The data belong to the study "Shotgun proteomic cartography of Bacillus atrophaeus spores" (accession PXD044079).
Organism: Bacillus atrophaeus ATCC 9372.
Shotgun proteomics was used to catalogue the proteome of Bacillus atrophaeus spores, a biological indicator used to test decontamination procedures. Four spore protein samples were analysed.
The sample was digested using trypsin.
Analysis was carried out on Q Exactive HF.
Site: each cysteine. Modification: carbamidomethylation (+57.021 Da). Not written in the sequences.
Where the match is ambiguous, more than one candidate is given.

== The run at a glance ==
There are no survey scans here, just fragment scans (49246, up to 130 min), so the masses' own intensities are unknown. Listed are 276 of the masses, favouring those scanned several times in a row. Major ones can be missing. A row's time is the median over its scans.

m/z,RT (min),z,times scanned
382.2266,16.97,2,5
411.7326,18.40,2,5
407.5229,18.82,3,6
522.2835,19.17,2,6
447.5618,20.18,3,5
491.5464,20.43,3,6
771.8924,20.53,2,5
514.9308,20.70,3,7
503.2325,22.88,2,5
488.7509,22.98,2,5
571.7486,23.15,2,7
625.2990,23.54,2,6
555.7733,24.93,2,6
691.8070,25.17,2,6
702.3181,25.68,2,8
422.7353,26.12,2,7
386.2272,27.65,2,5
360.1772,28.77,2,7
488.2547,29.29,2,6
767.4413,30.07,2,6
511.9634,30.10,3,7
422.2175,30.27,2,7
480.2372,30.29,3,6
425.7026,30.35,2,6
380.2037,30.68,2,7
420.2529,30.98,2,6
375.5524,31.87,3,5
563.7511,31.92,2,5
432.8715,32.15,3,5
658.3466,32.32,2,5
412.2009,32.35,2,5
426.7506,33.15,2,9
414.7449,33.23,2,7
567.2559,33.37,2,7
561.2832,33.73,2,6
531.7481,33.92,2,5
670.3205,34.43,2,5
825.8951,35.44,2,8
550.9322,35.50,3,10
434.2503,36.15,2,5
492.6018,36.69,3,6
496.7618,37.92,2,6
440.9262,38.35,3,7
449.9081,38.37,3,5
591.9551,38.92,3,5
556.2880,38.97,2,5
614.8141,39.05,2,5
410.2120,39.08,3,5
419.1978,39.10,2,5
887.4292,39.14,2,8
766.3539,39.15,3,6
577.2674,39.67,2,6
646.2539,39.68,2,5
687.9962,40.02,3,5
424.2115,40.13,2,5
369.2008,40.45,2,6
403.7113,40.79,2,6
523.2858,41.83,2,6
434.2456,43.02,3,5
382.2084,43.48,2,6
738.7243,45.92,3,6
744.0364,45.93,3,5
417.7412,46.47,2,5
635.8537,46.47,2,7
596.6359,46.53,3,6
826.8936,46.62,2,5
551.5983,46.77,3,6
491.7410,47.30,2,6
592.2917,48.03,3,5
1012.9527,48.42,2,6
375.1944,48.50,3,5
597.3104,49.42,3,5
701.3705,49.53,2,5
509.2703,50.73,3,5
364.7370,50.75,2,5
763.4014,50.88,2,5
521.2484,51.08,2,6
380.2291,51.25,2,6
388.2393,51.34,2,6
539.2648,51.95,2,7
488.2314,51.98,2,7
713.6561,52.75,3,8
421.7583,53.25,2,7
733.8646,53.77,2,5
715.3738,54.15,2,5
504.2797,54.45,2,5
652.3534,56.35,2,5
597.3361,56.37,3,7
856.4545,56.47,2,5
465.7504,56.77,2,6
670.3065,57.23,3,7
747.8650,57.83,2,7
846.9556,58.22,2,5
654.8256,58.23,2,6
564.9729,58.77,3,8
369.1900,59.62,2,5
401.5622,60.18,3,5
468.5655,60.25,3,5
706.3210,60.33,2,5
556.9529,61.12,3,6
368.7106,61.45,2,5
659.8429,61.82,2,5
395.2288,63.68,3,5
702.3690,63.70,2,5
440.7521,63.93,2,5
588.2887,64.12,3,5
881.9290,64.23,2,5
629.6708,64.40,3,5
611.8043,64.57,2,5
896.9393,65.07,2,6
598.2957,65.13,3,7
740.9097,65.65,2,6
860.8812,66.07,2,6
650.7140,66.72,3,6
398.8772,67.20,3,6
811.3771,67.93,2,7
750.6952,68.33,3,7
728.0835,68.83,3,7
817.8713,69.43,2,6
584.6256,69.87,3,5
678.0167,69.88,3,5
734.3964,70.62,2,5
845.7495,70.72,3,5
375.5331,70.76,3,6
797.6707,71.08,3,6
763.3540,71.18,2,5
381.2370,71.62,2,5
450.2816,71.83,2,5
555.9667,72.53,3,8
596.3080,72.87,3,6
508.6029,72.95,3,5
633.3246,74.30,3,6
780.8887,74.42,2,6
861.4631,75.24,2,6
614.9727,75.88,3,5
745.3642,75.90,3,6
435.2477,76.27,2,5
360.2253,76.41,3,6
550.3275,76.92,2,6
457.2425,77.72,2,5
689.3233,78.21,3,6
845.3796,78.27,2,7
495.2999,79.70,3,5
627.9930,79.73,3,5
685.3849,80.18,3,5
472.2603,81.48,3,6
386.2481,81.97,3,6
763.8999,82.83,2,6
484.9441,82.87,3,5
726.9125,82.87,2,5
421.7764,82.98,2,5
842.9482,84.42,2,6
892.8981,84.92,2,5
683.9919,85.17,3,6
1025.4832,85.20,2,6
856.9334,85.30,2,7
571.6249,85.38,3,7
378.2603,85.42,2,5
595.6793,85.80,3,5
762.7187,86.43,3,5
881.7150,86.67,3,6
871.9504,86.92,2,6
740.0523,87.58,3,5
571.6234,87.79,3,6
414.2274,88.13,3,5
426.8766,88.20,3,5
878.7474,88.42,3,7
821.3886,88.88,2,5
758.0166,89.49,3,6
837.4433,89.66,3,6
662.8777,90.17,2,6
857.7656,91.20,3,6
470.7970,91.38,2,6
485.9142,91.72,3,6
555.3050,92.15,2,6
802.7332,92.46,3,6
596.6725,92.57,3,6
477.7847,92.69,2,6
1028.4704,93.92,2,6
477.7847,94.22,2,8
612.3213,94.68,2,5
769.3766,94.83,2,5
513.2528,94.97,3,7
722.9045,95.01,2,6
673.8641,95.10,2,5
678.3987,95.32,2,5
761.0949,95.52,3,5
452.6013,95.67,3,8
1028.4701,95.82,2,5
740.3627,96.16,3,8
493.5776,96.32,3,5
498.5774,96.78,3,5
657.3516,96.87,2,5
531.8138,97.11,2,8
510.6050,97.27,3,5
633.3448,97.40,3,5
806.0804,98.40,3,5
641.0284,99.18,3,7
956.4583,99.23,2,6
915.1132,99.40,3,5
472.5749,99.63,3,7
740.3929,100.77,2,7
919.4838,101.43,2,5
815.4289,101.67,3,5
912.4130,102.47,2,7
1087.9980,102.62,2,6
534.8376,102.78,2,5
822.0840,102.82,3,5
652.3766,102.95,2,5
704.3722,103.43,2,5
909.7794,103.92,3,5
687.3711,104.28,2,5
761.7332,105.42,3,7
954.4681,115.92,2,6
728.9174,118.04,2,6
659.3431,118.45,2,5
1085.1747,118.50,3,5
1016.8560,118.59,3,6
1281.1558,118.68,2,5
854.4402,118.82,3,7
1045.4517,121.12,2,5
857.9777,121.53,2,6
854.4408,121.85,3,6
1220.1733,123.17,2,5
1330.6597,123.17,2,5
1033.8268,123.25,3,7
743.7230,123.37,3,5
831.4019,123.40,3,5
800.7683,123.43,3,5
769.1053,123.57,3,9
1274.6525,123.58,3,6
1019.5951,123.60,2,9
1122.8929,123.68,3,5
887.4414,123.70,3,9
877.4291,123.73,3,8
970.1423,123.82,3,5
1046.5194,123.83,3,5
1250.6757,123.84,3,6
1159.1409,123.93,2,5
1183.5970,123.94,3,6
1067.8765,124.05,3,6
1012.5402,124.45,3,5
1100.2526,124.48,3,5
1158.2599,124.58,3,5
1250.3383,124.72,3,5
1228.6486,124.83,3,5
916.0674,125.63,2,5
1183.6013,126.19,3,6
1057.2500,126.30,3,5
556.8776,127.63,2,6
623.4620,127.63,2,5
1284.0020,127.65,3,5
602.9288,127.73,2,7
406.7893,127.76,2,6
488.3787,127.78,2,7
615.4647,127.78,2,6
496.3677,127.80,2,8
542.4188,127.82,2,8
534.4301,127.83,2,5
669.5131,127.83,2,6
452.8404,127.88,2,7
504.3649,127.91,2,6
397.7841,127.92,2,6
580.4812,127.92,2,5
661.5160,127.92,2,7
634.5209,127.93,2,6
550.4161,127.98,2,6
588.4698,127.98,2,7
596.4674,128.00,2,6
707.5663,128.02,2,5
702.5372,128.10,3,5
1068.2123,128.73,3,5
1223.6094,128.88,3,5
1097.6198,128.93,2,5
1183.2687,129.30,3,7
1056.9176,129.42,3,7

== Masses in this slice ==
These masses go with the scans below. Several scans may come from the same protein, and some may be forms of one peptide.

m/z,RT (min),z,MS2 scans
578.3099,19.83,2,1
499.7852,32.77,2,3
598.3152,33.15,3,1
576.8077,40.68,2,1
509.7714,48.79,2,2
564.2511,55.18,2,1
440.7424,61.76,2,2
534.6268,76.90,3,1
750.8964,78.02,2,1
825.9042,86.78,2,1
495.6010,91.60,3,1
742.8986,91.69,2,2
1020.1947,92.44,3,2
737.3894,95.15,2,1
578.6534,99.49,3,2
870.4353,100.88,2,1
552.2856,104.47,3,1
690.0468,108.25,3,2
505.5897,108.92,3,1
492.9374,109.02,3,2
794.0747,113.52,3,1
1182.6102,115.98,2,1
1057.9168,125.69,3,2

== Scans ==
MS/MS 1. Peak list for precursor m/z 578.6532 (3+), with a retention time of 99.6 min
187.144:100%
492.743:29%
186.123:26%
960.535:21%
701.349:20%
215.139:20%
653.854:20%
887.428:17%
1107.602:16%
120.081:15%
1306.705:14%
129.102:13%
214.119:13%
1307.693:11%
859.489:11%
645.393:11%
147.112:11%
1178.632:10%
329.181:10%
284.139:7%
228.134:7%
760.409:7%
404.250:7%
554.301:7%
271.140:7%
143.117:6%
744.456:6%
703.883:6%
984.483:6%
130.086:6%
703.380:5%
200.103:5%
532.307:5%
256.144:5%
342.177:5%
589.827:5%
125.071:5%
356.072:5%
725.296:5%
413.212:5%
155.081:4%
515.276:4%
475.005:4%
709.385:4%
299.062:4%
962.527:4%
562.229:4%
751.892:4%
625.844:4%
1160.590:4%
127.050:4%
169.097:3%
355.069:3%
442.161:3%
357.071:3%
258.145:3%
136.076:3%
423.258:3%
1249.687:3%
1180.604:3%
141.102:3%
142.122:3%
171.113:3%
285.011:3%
Ion assignments: imm F (120.081); y1-18 (129.102); y1-17 (130.086); y1 (147.112); internal NV-28 (186.123); a2 (187.144); internal GAA (200.103); internal NV (214.119); b2 (215.139); internal LN (228.134); y2-18 (258.145); internal NVG (271.140); b3 (329.181); internal NVGA (342.177); y3 (404.250); y4-17 (515.276); y4 (532.307); y9^2+ (554.301); y10^2+ (589.827); y5 (645.393); y12^2+ (653.854); y13^2+ (703.380); y13^2+ 13C (703.883); y6 (744.456); y14-17^2+ (751.892); y14^2+ (760.409); y7 (859.489); y8 (960.535); y9 (1107.602); y10 (1178.632); y11 (1249.687); y12 (1306.705)
Plausible peptides:
1) TLNVGAAFTDVLQKEK: confident

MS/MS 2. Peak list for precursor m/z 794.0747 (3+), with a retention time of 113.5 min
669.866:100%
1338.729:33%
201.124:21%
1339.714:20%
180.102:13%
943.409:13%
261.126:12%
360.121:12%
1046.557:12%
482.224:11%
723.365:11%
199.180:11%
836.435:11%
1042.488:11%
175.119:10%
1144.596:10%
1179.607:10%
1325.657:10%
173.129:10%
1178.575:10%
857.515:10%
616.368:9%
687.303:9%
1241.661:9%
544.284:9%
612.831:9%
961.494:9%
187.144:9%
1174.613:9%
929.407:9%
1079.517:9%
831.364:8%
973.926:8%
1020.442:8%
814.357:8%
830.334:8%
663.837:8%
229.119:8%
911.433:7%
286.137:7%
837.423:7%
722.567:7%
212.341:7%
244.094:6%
Ion assignments: a2 (201.124); b2 (229.119); internal EN (244.094); internal M[+15.9949]L (261.126); internal PDM[+15.9949] (360.121); internal PPATD (482.224); y12-17^2+ (612.831); y5 (616.368); y13^2+ (669.866); b7 (830.334); y8 (857.515); b8 (943.409); b9 (1042.488); y12 (1241.661); y13 (1338.729)
Plausible peptides:
1) DLQNPDM[+15.9949]LVPPATDAGIIENLK: probable

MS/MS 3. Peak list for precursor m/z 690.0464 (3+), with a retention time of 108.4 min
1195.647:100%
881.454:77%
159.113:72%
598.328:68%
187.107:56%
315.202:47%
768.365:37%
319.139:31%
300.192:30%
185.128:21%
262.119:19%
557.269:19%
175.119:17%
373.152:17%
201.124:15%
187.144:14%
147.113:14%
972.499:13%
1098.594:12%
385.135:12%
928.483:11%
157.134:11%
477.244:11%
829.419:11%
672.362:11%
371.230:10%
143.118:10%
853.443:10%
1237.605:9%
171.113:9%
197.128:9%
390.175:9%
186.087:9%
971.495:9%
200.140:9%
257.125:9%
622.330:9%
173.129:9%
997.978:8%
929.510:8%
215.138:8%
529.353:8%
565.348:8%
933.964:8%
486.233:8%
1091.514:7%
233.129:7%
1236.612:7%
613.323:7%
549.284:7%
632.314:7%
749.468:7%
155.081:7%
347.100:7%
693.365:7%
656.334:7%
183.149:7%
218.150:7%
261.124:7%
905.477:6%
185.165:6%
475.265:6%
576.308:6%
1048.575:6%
Ion assignments: internal GI-28 (143.118); y1 (147.113); internal PG (155.081); internal LA-28 (157.134); a2 (159.113); internal GI (171.113); internal LA (185.128); internal AN (186.087); b2 (187.107); y2-18 (200.140); y2-17 (201.124); y2 (218.150); internal AAN (257.125); internal NF (262.119); b3 (300.192); y3 (315.202); internal NFG (319.139); b4 (371.230); internal ANFG (390.175); y5 (565.348); y11^2+ (598.328); y7 (749.468); y10 (1098.594); y11 (1195.647)
Plausible peptides:
1) SVLAANFGIPGYELAHIPAK: confident

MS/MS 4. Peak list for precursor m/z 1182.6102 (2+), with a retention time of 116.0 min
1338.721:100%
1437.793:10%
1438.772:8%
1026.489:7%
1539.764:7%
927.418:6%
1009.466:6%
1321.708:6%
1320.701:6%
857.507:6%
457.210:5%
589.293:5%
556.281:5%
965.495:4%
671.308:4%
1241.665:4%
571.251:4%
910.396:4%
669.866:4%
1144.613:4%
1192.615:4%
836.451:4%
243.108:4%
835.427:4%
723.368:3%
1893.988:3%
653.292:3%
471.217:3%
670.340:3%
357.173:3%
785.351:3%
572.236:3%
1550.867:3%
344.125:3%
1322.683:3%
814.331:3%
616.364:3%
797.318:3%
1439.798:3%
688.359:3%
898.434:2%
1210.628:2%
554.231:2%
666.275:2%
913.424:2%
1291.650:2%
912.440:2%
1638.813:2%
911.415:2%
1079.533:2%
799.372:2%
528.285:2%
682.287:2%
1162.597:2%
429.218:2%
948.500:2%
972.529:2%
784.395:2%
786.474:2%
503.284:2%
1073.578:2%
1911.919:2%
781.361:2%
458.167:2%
Relative to scan 2, the neutral mass is about 16.00 Da lighter. Recurring here: scan 2's y5, y8, y12, y13 and y13^2+. Moved by the same mass: that scan's b7 to 814.331, b8 to 927.418, b9 to 1026.489.
Ion assignments: internal QN (243.108); internal PDM (344.125); b3 (357.173); internal PDML (457.210); internal NPDM (458.167); b4 (471.217); y4 (503.284); internal PDMLV (556.281); y5 (616.364); b6-17 (666.275); y13^2+ (669.866); y7 (786.474); b7-17 (797.318); b7 (814.331); y8 (857.507); b8-17 (910.396); b8 (927.418); y9 (972.529); b9-17 (1009.466); b9 (1026.489); y10 (1073.578); y11 (1144.613); y12 (1241.665); y13-18 (1320.701); y13-17 (1321.708); y13 (1338.721); y14 (1437.793); y15 (1550.867); y18 (1893.988)
Plausible peptides:
1) DLQNPDMLVPPATDAGIIENLK: confident

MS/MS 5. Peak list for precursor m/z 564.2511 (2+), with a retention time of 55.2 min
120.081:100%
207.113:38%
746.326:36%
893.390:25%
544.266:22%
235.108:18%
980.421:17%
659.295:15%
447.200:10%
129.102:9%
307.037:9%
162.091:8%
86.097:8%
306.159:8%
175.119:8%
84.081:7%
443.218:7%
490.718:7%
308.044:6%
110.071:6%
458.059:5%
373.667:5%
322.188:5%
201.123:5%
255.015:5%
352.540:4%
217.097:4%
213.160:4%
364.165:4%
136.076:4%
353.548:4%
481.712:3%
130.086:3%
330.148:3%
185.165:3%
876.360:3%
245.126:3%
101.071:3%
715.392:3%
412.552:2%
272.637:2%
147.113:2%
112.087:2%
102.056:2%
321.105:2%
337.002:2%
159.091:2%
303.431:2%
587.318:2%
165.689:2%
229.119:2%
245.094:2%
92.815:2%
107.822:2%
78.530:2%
Ion assignments: imm H (110.071); imm R-17 (112.087); imm F (120.081); y1 (175.119); a2 (207.113); b2-18 (217.097); b2 (235.108); y4^2+ (272.637); y2 (306.159); y5^2+ (330.148); b3-18 (364.165); y6^2+ (373.667); y3 (443.218); y7^2+ (447.200); y8-18^2+ (481.712); y8^2+ (490.718); y4 (544.266); y5 (659.295); y6 (746.326); y7-17 (876.360); y7 (893.390); y8 (980.421)
Plausible peptides:
1) FSFSDTHMR: confident

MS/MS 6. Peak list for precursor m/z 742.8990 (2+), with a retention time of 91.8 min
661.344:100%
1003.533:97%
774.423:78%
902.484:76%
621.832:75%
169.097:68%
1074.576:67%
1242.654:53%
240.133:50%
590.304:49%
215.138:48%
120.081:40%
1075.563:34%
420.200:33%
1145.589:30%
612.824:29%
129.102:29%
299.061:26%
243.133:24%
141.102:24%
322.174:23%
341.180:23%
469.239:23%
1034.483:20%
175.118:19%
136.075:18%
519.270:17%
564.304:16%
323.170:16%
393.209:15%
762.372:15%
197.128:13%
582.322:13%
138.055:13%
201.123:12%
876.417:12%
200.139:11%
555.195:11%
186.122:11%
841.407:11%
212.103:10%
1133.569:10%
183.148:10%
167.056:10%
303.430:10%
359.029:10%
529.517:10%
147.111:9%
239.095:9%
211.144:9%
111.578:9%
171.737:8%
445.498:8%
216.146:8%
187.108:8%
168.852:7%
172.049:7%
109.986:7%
Ion assignments: internal PA-28 (141.102); internal PA (169.097); y1 (175.118); internal LP-28 (183.148); internal LP (211.144); a2 (215.138); internal PAA (240.133); b2 (243.133); b3-18 (322.174); internal PAAT (341.180); b4-18 (393.209); y3 (420.200); internal PAATQ (469.239); y4 (519.270); y11-18^2+ (564.304); internal PAATQL (582.322); y5 (590.304); y12-18^2+ (612.824); y12^2+ (621.832); y6 (661.344); y7 (774.423); y8 (902.484); y9 (1003.533); y10 (1074.576); y12 (1242.654)
Plausible peptides:
1) ELPAATQLAAVNMR: confident

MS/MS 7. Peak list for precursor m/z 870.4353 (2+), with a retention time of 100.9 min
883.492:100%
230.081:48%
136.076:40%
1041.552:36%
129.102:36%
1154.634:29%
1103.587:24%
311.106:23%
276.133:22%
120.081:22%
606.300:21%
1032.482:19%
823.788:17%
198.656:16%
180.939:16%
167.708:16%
Ion assignments: imm F (120.081); y1-18 (129.102); imm Y (136.076); internal FQ (276.133); b2 (311.106); y8 (883.492); y10 (1041.552); y11 (1154.634)
Plausible peptides:
1) YM[+15.9949]FQLGTPPSINEVK: probable

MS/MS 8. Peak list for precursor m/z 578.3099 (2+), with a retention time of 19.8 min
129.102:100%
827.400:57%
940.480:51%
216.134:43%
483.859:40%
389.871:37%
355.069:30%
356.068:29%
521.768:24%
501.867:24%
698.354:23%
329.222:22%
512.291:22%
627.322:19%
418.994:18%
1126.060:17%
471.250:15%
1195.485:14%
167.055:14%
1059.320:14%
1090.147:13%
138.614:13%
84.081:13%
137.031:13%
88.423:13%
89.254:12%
Ion assignments: imm K-17 (84.081); b2 (216.134); b3 (329.222); y4 (512.291); y5 (627.322); y6 (698.354); y7 (827.400); y8 (940.480)
Plausible peptides:
1) SKLEADHSRL: confident

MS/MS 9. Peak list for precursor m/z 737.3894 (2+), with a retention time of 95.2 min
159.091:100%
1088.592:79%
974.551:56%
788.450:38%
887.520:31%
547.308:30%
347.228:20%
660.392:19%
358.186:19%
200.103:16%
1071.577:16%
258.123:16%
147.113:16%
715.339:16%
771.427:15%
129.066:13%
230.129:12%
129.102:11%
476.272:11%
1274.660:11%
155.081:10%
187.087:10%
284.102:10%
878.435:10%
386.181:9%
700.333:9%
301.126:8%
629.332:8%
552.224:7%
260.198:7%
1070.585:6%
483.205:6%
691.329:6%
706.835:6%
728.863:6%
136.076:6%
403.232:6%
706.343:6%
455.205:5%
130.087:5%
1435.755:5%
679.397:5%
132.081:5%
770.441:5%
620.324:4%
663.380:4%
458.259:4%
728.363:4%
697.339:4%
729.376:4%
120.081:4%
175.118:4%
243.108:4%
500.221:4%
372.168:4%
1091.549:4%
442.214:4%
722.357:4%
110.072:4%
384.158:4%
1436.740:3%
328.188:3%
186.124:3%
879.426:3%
Ion assignments: b2 (129.066); y1-18 (129.102); y1-17 (130.087); y1 (147.113); imm W (159.091); b3 (200.103); internal AW-28 (230.129); internal AW (258.123); y2 (260.198); y3 (347.228); a4 (358.186); internal AWN (372.168); b4 (386.181); y4-18 (458.259); y4 (476.272); b5 (500.221); y5 (547.308); y11-17^2+ (629.332); y6 (660.392); y7-18 (770.441); y7-17 (771.427); y7 (788.450); y8 (887.520); y9 (974.551); y10-18 (1070.585); y10-17 (1071.577); y10 (1088.592)
Plausible peptides:
1) GAAWNSVQIAESLK: confident
Another precursor seems to contribute: LGEHNIDVLEGNEQFINAAK, charge 3, m/z 737.70; its peaks: y4 (403.232); y6 (663.380); b8 (878.435); y10 (1091.549)

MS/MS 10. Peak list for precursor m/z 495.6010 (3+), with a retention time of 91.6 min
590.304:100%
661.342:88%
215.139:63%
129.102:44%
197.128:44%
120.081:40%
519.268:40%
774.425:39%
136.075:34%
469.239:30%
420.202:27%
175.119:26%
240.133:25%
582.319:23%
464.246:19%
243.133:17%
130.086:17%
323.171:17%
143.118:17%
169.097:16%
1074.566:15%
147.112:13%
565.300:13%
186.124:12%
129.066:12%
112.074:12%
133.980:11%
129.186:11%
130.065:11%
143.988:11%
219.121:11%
Same neutral mass as scan 6, in a different charge state and at about the same time. Recurring here: scan 6's b2, y1, y3, y4, y5, y6, y7 and y10.
Ion assignments: internal PA (169.097); y1 (175.119); a2 (215.139); internal PAA (240.133); b2 (243.133); y3 (420.202); b5-18 (464.246); internal PAATQ (469.239); y4 (519.268); b6-18 (565.300); internal PAATQL (582.319); y5 (590.304); y6 (661.342); y7 (774.425); y10 (1074.566)
Plausible peptides:
1) ELPAATQLAAVNMR: confident

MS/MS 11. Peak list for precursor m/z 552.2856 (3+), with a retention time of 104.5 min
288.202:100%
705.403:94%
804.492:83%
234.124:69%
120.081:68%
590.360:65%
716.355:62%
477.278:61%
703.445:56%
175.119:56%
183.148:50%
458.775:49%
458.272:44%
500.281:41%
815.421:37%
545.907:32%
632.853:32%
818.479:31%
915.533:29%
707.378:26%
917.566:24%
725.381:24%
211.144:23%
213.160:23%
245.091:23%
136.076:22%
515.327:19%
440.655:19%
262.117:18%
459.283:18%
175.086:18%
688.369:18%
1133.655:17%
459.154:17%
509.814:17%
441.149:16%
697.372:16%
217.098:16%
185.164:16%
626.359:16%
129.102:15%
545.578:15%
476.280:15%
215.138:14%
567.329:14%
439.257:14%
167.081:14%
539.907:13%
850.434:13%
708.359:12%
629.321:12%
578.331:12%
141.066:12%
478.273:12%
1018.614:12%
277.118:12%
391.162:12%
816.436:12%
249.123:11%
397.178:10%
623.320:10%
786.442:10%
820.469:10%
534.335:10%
Ion assignments: imm F (120.081); y1 (175.119); a2 (234.124); b2-17 (245.091); b2 (262.117); b3 (391.162); y4 (477.278); y9^2+ (509.814); y10^2+ (567.329); y5 (590.360); y11^2+ (632.853); y12-18^2+ (688.369); y12^2+ (697.372); y6 (703.445); y7 (804.492); y8 (917.566); y9 (1018.614); y10 (1133.655)
Plausible peptides:
1) NFEMDTLTLLSSKR: confident
Another precursor seems to contribute: QGTPLVEIVSEPDIR, charge 3, m/z 551.63; its peaks: y2 (288.202); y4 (500.281); y5 (629.321); y6 (716.355); b7 (725.381); y7 (815.421)

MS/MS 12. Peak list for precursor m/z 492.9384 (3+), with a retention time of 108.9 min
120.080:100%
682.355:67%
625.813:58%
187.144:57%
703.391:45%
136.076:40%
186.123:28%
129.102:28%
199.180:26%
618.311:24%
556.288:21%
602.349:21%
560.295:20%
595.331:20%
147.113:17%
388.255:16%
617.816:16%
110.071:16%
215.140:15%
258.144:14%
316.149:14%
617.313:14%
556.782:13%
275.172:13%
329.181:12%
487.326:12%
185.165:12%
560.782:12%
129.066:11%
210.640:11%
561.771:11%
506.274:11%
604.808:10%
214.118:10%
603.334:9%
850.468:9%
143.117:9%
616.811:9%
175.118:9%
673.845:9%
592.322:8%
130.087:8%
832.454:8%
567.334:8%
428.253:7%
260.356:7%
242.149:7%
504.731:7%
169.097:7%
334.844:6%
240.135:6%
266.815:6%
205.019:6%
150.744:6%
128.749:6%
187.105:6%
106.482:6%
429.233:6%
Against scan 1, the neutral mass is about 257.14 Da lighter. Shared peaks include scan 1's b2, b3 and y1. Shifted by that mass: scan 1's y5 to 388.255 (y3 here), y7 to 602.349 (y5 here), y8 to 703.391 (y6 here), y9 to 850.468 (y7 here).
Ion assignments: imm F (120.080); y1-18 (129.102); y1-17 (130.087); y1 (147.113); a2 (187.144); b2 (215.140); y2-17 (258.144); y2 (275.172); internal TDV (316.149); b3 (329.181); y3 (388.255); b4 (428.253); internal TDVL (429.233); y4 (487.326); y5 (602.349); y6 (703.391); y7-18 (832.454); y7 (850.468)
Plausible peptides:
1) TLNVGAAFTDVLQK: confident

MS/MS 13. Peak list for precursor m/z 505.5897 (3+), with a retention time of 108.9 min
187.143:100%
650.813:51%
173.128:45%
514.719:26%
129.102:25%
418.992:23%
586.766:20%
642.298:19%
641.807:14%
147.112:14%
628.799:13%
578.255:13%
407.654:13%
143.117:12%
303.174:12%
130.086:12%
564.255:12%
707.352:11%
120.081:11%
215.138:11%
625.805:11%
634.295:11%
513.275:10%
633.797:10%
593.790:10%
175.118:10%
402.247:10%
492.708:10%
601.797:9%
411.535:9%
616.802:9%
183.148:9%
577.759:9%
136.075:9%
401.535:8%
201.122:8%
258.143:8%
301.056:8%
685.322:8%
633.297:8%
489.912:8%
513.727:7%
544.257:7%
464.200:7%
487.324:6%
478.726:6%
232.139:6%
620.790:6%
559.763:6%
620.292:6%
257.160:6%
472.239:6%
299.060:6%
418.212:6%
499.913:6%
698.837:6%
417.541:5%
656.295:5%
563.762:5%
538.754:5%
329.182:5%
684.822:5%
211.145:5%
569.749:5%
Ion assignments: imm F (120.081); y1-18 (129.102); y1-17 (130.086); y1 (147.112); a2 (187.143); b2 (215.138); y2-18 (257.160); y2-17 (258.143); b3 (329.182); y4 (487.324); parent-17^3+ (499.913); y10^2+ (544.257); y11^2+ (593.790); y12-18^2+ (641.807); y12-17^2+ (642.298); y12^2+ (650.813); y13-17^2+ (698.837); y13^2+ (707.352)
Plausible peptides:
1) TLNVGAAFTDVLQK with a calcium ion in place of two protons (+37.947 Da) (unlocalised): possible

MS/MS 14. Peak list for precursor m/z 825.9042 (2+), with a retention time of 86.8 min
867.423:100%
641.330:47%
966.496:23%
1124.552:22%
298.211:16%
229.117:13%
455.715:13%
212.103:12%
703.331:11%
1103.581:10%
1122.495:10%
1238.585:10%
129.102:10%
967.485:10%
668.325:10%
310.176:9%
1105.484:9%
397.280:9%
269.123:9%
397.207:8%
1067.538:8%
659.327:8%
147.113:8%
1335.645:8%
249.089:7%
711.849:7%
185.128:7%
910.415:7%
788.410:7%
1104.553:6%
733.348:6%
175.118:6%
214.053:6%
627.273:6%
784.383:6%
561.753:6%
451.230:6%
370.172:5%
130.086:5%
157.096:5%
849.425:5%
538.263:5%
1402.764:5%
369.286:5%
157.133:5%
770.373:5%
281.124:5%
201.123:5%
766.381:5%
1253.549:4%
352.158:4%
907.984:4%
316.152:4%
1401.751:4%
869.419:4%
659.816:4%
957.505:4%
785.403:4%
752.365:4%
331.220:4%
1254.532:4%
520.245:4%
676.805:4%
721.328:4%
Ion assignments: y1-18 (129.102); y1-17 (130.086); y1 (147.113); a2 (201.123); internal PN (212.103); b2 (229.117); internal PNG (269.123); y2 (310.176); b3 (316.152); internal PNGT (370.172); y3 (397.207); y5 (641.330); y12-18^2+ (659.327); y12-17^2+ (659.816); y12^2+ (668.325); y13-17^2+ (703.331); y13^2+ (711.849); y6-18 (752.365); b8-18 (766.381); y6 (770.373); b8 (784.383); y7-18 (849.425); y7 (867.423); y8 (966.496); y9 (1067.538); y10 (1124.552); y11 (1238.585); y12 (1335.645)
Plausible peptides:
1) IDSPNGTVPEPFSYK: confident

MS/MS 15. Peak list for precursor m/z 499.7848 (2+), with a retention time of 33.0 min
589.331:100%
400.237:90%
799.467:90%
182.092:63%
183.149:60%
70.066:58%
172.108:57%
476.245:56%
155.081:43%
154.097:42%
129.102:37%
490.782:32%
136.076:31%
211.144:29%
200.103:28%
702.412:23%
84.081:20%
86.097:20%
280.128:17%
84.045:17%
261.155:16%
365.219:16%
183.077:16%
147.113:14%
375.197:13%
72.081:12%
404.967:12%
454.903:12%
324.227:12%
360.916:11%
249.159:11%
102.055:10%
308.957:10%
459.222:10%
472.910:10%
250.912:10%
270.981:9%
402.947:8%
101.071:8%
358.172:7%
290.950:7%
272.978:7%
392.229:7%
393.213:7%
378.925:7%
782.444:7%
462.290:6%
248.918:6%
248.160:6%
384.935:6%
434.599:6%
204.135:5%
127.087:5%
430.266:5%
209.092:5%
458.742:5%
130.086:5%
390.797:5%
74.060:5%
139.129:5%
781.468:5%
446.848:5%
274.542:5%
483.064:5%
Ion assignments: imm P (70.066); imm T (74.060); imm Q-17 (84.045); imm K-17 (84.081); imm L/I (86.097); a1 (101.071); y1-18 (129.102); y1-17 (130.086); y1 (147.113); a2 (172.108); b2-18 (182.092); b2-17 (183.077); internal PI-28 (183.149); b2 (200.103); y2 (204.135); internal PI (211.144); y3 (261.155); b3-17 (280.128); internal PII (324.227); y4-17 (358.172); y4 (375.197); b4-18 (392.229); b4-17 (393.213); y8^2+ (400.237); y5-17 (459.222); y5 (476.245); parent-18^2+ (490.782); y6 (589.331); y7 (702.412); y8-17 (782.444); y8 (799.467)
Plausible peptides:
1) QAPIITNGGK: confident

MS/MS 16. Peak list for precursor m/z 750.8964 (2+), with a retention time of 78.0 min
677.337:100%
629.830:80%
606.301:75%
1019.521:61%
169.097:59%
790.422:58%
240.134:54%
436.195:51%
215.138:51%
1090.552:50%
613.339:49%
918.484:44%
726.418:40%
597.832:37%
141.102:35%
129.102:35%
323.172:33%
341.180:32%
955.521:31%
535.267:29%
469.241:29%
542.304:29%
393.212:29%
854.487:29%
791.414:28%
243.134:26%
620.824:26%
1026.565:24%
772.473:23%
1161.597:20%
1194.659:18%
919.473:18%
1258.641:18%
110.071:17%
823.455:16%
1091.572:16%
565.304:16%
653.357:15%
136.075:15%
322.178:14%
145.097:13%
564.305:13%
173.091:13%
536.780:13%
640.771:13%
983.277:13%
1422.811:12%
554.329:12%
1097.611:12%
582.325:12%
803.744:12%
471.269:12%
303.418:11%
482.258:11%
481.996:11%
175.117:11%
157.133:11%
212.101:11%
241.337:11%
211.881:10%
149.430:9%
Relative to scan 6, this peptide measures about 15.99 Da heavier. Recurring here: that scan's b2 and y1. Moved by the same mass: scan 6's y3 to 436.195, y4 to 535.267, y5 to 606.301, y6 to 677.337, y7 to 790.422.
Ion assignments: internal PA-28 (141.102); internal AT-28 (145.097); internal PA (169.097); internal AT (173.091); y1 (175.117); a2 (215.138); internal PAA (240.134); b2 (243.134); b3-18 (322.178); internal PAAT (341.180); b4-18 (393.212); y3 (436.195); internal PAATQ (469.241); y4-64 (471.269); b5 (482.258); y4 (535.267); y10-18^2+ (536.780); y5-64 (542.304); b6-18 (565.304); internal PAATQL (582.325); y12-64^2+ (597.832); y5 (606.301); y6-64 (613.339); y12-18^2+ (620.824); y12^2+ (629.830); y6 (677.337); y7-64 (726.418); y7 (790.422); y8 (918.484); y9-64 (955.521); y9 (1019.521); y10-64 (1026.565); y10 (1090.552); y11 (1161.597); y12-64 (1194.659); y12 (1258.641)
Plausible peptides:
1) ELPAATQLAAVNM[+15.9949]R: confident

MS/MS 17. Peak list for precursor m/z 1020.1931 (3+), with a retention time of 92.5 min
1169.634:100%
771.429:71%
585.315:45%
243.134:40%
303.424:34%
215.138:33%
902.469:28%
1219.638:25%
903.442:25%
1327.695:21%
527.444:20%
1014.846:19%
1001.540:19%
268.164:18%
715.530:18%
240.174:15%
Ion assignments: a2 (215.138); b2 (243.134); internal PAV (268.164); y11^2+ (585.315); y7 (771.429); y8 (902.469); y9 (1001.540); y11 (1169.634); y22^2+ (1219.638)
Plausible peptides:
1) ELYSQTQAILNKEEIEPAVMPVKGDQK: possible

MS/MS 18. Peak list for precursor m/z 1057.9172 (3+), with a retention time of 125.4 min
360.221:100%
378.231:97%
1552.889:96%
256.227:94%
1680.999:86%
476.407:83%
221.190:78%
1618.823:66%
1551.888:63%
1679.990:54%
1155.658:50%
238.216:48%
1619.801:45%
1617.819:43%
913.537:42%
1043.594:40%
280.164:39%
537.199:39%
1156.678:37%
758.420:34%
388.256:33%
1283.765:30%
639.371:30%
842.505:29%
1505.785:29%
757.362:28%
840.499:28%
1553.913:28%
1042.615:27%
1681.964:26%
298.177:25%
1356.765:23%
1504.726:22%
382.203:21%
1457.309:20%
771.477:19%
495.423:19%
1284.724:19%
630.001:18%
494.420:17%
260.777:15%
Ion assignments: no assignments
Plausible peptides: not identified

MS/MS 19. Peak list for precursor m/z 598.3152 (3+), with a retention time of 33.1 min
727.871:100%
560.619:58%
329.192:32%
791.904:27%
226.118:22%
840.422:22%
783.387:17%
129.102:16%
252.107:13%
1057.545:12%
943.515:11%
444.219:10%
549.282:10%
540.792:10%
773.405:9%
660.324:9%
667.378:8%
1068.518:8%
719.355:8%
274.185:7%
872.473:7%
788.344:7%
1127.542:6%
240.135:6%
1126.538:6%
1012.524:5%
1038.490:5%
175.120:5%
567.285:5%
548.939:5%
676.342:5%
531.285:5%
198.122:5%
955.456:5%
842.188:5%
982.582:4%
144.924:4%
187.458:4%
Ion assignments: y1 (175.120); internal PQ-28 (198.122); internal PQ (226.118); y3 (329.192); y4 (444.219); y16^3+ (560.619); y14-17^2+ (719.355); y14^2+ (727.871); y15-17^2+ (783.387); y8 (788.344); y15^2+ (791.904); y16^2+ (840.422)
Plausible peptides:
1) IPQPIRGDKGATDDGPR: probable

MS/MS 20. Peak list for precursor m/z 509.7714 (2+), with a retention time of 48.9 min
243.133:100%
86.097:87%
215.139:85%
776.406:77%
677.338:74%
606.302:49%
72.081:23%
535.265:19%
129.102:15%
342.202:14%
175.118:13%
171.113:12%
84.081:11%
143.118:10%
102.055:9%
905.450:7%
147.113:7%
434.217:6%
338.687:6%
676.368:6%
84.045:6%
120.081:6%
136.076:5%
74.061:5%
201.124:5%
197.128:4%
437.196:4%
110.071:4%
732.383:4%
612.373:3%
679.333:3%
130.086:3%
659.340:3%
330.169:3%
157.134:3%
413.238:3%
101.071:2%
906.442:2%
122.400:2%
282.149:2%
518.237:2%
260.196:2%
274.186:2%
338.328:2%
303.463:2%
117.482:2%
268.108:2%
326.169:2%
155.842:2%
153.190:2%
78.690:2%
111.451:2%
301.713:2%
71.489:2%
Ion assignments: imm V (72.081); imm T (74.061); imm E-18 (84.045); imm L/I (86.097); imm E (102.055); internal VA-28 (143.118); internal VA (171.113); y1 (175.118); a2 (215.139); b2 (243.133); y2 (274.186); y6-18^2+ (330.169); b3 (342.202); b4 (413.238); y3 (434.217); y4-17 (518.237); y4 (535.265); y5 (606.302); y6 (677.338); y7 (776.406); y8 (905.450)
Plausible peptides:
1) LEVAATCVR: confident

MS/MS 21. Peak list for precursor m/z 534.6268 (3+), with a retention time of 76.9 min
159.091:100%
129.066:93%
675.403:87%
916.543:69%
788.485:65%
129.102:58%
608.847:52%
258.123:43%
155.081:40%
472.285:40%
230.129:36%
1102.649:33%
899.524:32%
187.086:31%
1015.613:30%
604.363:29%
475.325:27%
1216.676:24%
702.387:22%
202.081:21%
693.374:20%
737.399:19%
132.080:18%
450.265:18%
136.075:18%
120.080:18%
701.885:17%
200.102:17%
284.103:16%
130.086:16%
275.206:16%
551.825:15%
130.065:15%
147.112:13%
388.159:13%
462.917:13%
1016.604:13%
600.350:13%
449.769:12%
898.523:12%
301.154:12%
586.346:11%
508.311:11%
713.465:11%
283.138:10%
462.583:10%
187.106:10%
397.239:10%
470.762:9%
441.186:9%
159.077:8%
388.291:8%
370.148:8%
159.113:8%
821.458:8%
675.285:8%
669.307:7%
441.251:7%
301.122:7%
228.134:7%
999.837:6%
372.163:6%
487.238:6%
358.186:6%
Against scan 9, the neutral mass is about 128.09 Da heavier. Recurring here: scan 9's b2, b3 and y1. Moved by the same mass: scan 9's y2 to 388.291 (y3 here), y3 to 475.325 (y4 here), y4 to 604.363 (y5 here), y5 to 675.403 (y6 here), y6 to 788.485 (y7 here).
Ion assignments: b2 (129.066); y1-18 (129.102); y1-17 (130.086); y1 (147.112); imm W (159.091); internal SV-28 (159.113); internal SV (187.106); b3 (200.102); internal NS (202.081); internal VQ (228.134); internal AW-28 (230.129); internal AW (258.123); y2 (275.206); internal WNS-18 (370.148); internal AWN (372.163); internal WNS (388.159); y3 (388.291); y8-18^2+ (449.769); y8-17^2+ (450.265); y4 (475.325); y9^2+ (508.311); y10^2+ (551.825); y5 (604.363); y11^2+ (608.847); y6 (675.403); y12-17^2+ (693.374); y12^2+ (701.885); y12^2+ 13C (702.387); y13^2+ (737.399); y7 (788.485); y8-17 (899.524); y8 (916.543); y9 (1015.613); y10 (1102.649); y11 (1216.676)
Plausible peptides:
1) GAAWNSVQIAESLKK: confident

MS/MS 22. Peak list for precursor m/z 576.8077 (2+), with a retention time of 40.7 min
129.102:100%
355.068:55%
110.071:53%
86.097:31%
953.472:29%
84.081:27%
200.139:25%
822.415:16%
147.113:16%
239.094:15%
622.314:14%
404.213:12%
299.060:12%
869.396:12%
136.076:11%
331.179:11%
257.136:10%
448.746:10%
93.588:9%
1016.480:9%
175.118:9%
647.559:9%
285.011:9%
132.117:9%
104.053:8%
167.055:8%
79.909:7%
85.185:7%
Ion assignments: imm K-17 (84.081); imm M (104.053); y1-18 (129.102); y1 (147.113); b2 (200.139); b3 (331.179); y4 (404.213); y6 (622.314); y9 (953.472)
Plausible peptides:
1) AKMTVFAAEGK: confident

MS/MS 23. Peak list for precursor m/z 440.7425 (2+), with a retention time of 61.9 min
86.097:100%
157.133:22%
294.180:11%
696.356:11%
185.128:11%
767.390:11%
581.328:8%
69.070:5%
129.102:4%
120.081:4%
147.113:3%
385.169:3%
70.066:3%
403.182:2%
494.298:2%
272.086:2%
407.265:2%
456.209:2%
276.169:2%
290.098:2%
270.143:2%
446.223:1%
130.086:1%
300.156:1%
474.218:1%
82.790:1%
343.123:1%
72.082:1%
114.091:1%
Ion assignments: imm L/I (86.097); imm F (120.081); y1-18 (129.102); y1-17 (130.086); y1 (147.113); a2 (157.133); b2 (185.128); internal DSS-18 (272.086); y2-18 (276.169); internal DSS (290.098); y2 (294.180); b3 (300.156); internal DSSL (403.182); y3 (407.265); a5 (446.223); b5-18 (456.209); b5 (474.218); y4 (494.298); y5 (581.328); y6 (696.356); y7 (767.390)
Plausible peptides:
1) IADSSLFK: confident

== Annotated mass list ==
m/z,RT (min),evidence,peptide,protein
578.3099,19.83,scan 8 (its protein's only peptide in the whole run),SKLEADHSRL,Integral inner membrane protein (A0ABN3ZGU2) (rests on one peptide)
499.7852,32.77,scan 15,QAPIITNGGK,OxdC1 (A0ABM5LXZ9)
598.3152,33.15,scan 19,IPQPIRGDKGATDDGPR,OxdC1 (A0ABM5LXZ9)
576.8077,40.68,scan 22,AKMTVFAAEGK,OxdC1 (A0ABM5LXZ9)
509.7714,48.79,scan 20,LEVAATCVR,asd
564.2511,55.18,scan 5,FSFSDTHMR,OxdC1 (A0ABM5LXZ9)
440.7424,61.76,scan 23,IADSSLFK,OxdC1 (A0ABM5LXZ9)
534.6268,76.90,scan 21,GAAWNSVQIAESLKK,asd
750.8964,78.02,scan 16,ELPAATQLAAVNM[+15.9949]R,OxdC1 (A0ABM5LXZ9)
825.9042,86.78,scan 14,IDSPNGTVPEPFSYK,OxdC1 (A0ABM5LXZ9)
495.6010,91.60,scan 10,ELPAATQLAAVNMR,OxdC1 (A0ABM5LXZ9)
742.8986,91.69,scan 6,ELPAATQLAAVNMR,OxdC1 (A0ABM5LXZ9)
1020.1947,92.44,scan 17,ELYSQTQAILNKEEIEPAVMPVKGDQK (uncertain),"asd, if the peptide is right"
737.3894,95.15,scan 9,GAAWNSVQIAESLK,asd
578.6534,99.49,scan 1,TLNVGAAFTDVLQKEK,OxdC1 (A0ABM5LXZ9)
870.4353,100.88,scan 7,YM[+15.9949]FQLGTPPSINEVK,OxdC1 (A0ABM5LXZ9)
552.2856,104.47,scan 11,NFEMDTLTLLSSKR,asd
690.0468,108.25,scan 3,SVLAANFGIPGYELAHIPAK,OxdC1 (A0ABM5LXZ9)
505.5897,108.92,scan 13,"TLNVGAAFTDVLQK, carrying a calcium ion in place of two protons (+37.947 Da) at an undetermined site (only a guess)","OxdC1 (A0ABM5LXZ9), if the peptide is right"
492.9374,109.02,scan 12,TLNVGAAFTDVLQK,OxdC1 (A0ABM5LXZ9)
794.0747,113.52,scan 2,DLQNPDM[+15.9949]LVPPATDAGIIENLK,OxdC1 (A0ABM5LXZ9)
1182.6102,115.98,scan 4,DLQNPDMLVPPATDAGIIENLK,OxdC1 (A0ABM5LXZ9)
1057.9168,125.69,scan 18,no label,-

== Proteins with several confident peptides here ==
- Scans 1, 2, 3, 4, 5, 6, 7, 10, 12, 14, 15, 16, 19, 22 and 23: 12 peptides of OxdC1 (BATR1942_09125, A0ABM5LXZ9). These scans cover residues 13-29, 34-64, 78-91, 184-203, 206-235, 239-248, 251-258, 295-305 and 366-381 of its 390 residues. Scan 13 may belong here too.
- Scans 9, 11, 20 and 21: 4 peptides of Aspartate-semialdehyde dehydrogenase (asd, A0ABM5LWQ0). These scans cover residues 28-41, 235-243 and 328-342 of its 346 residues. Scan 17 may belong here too.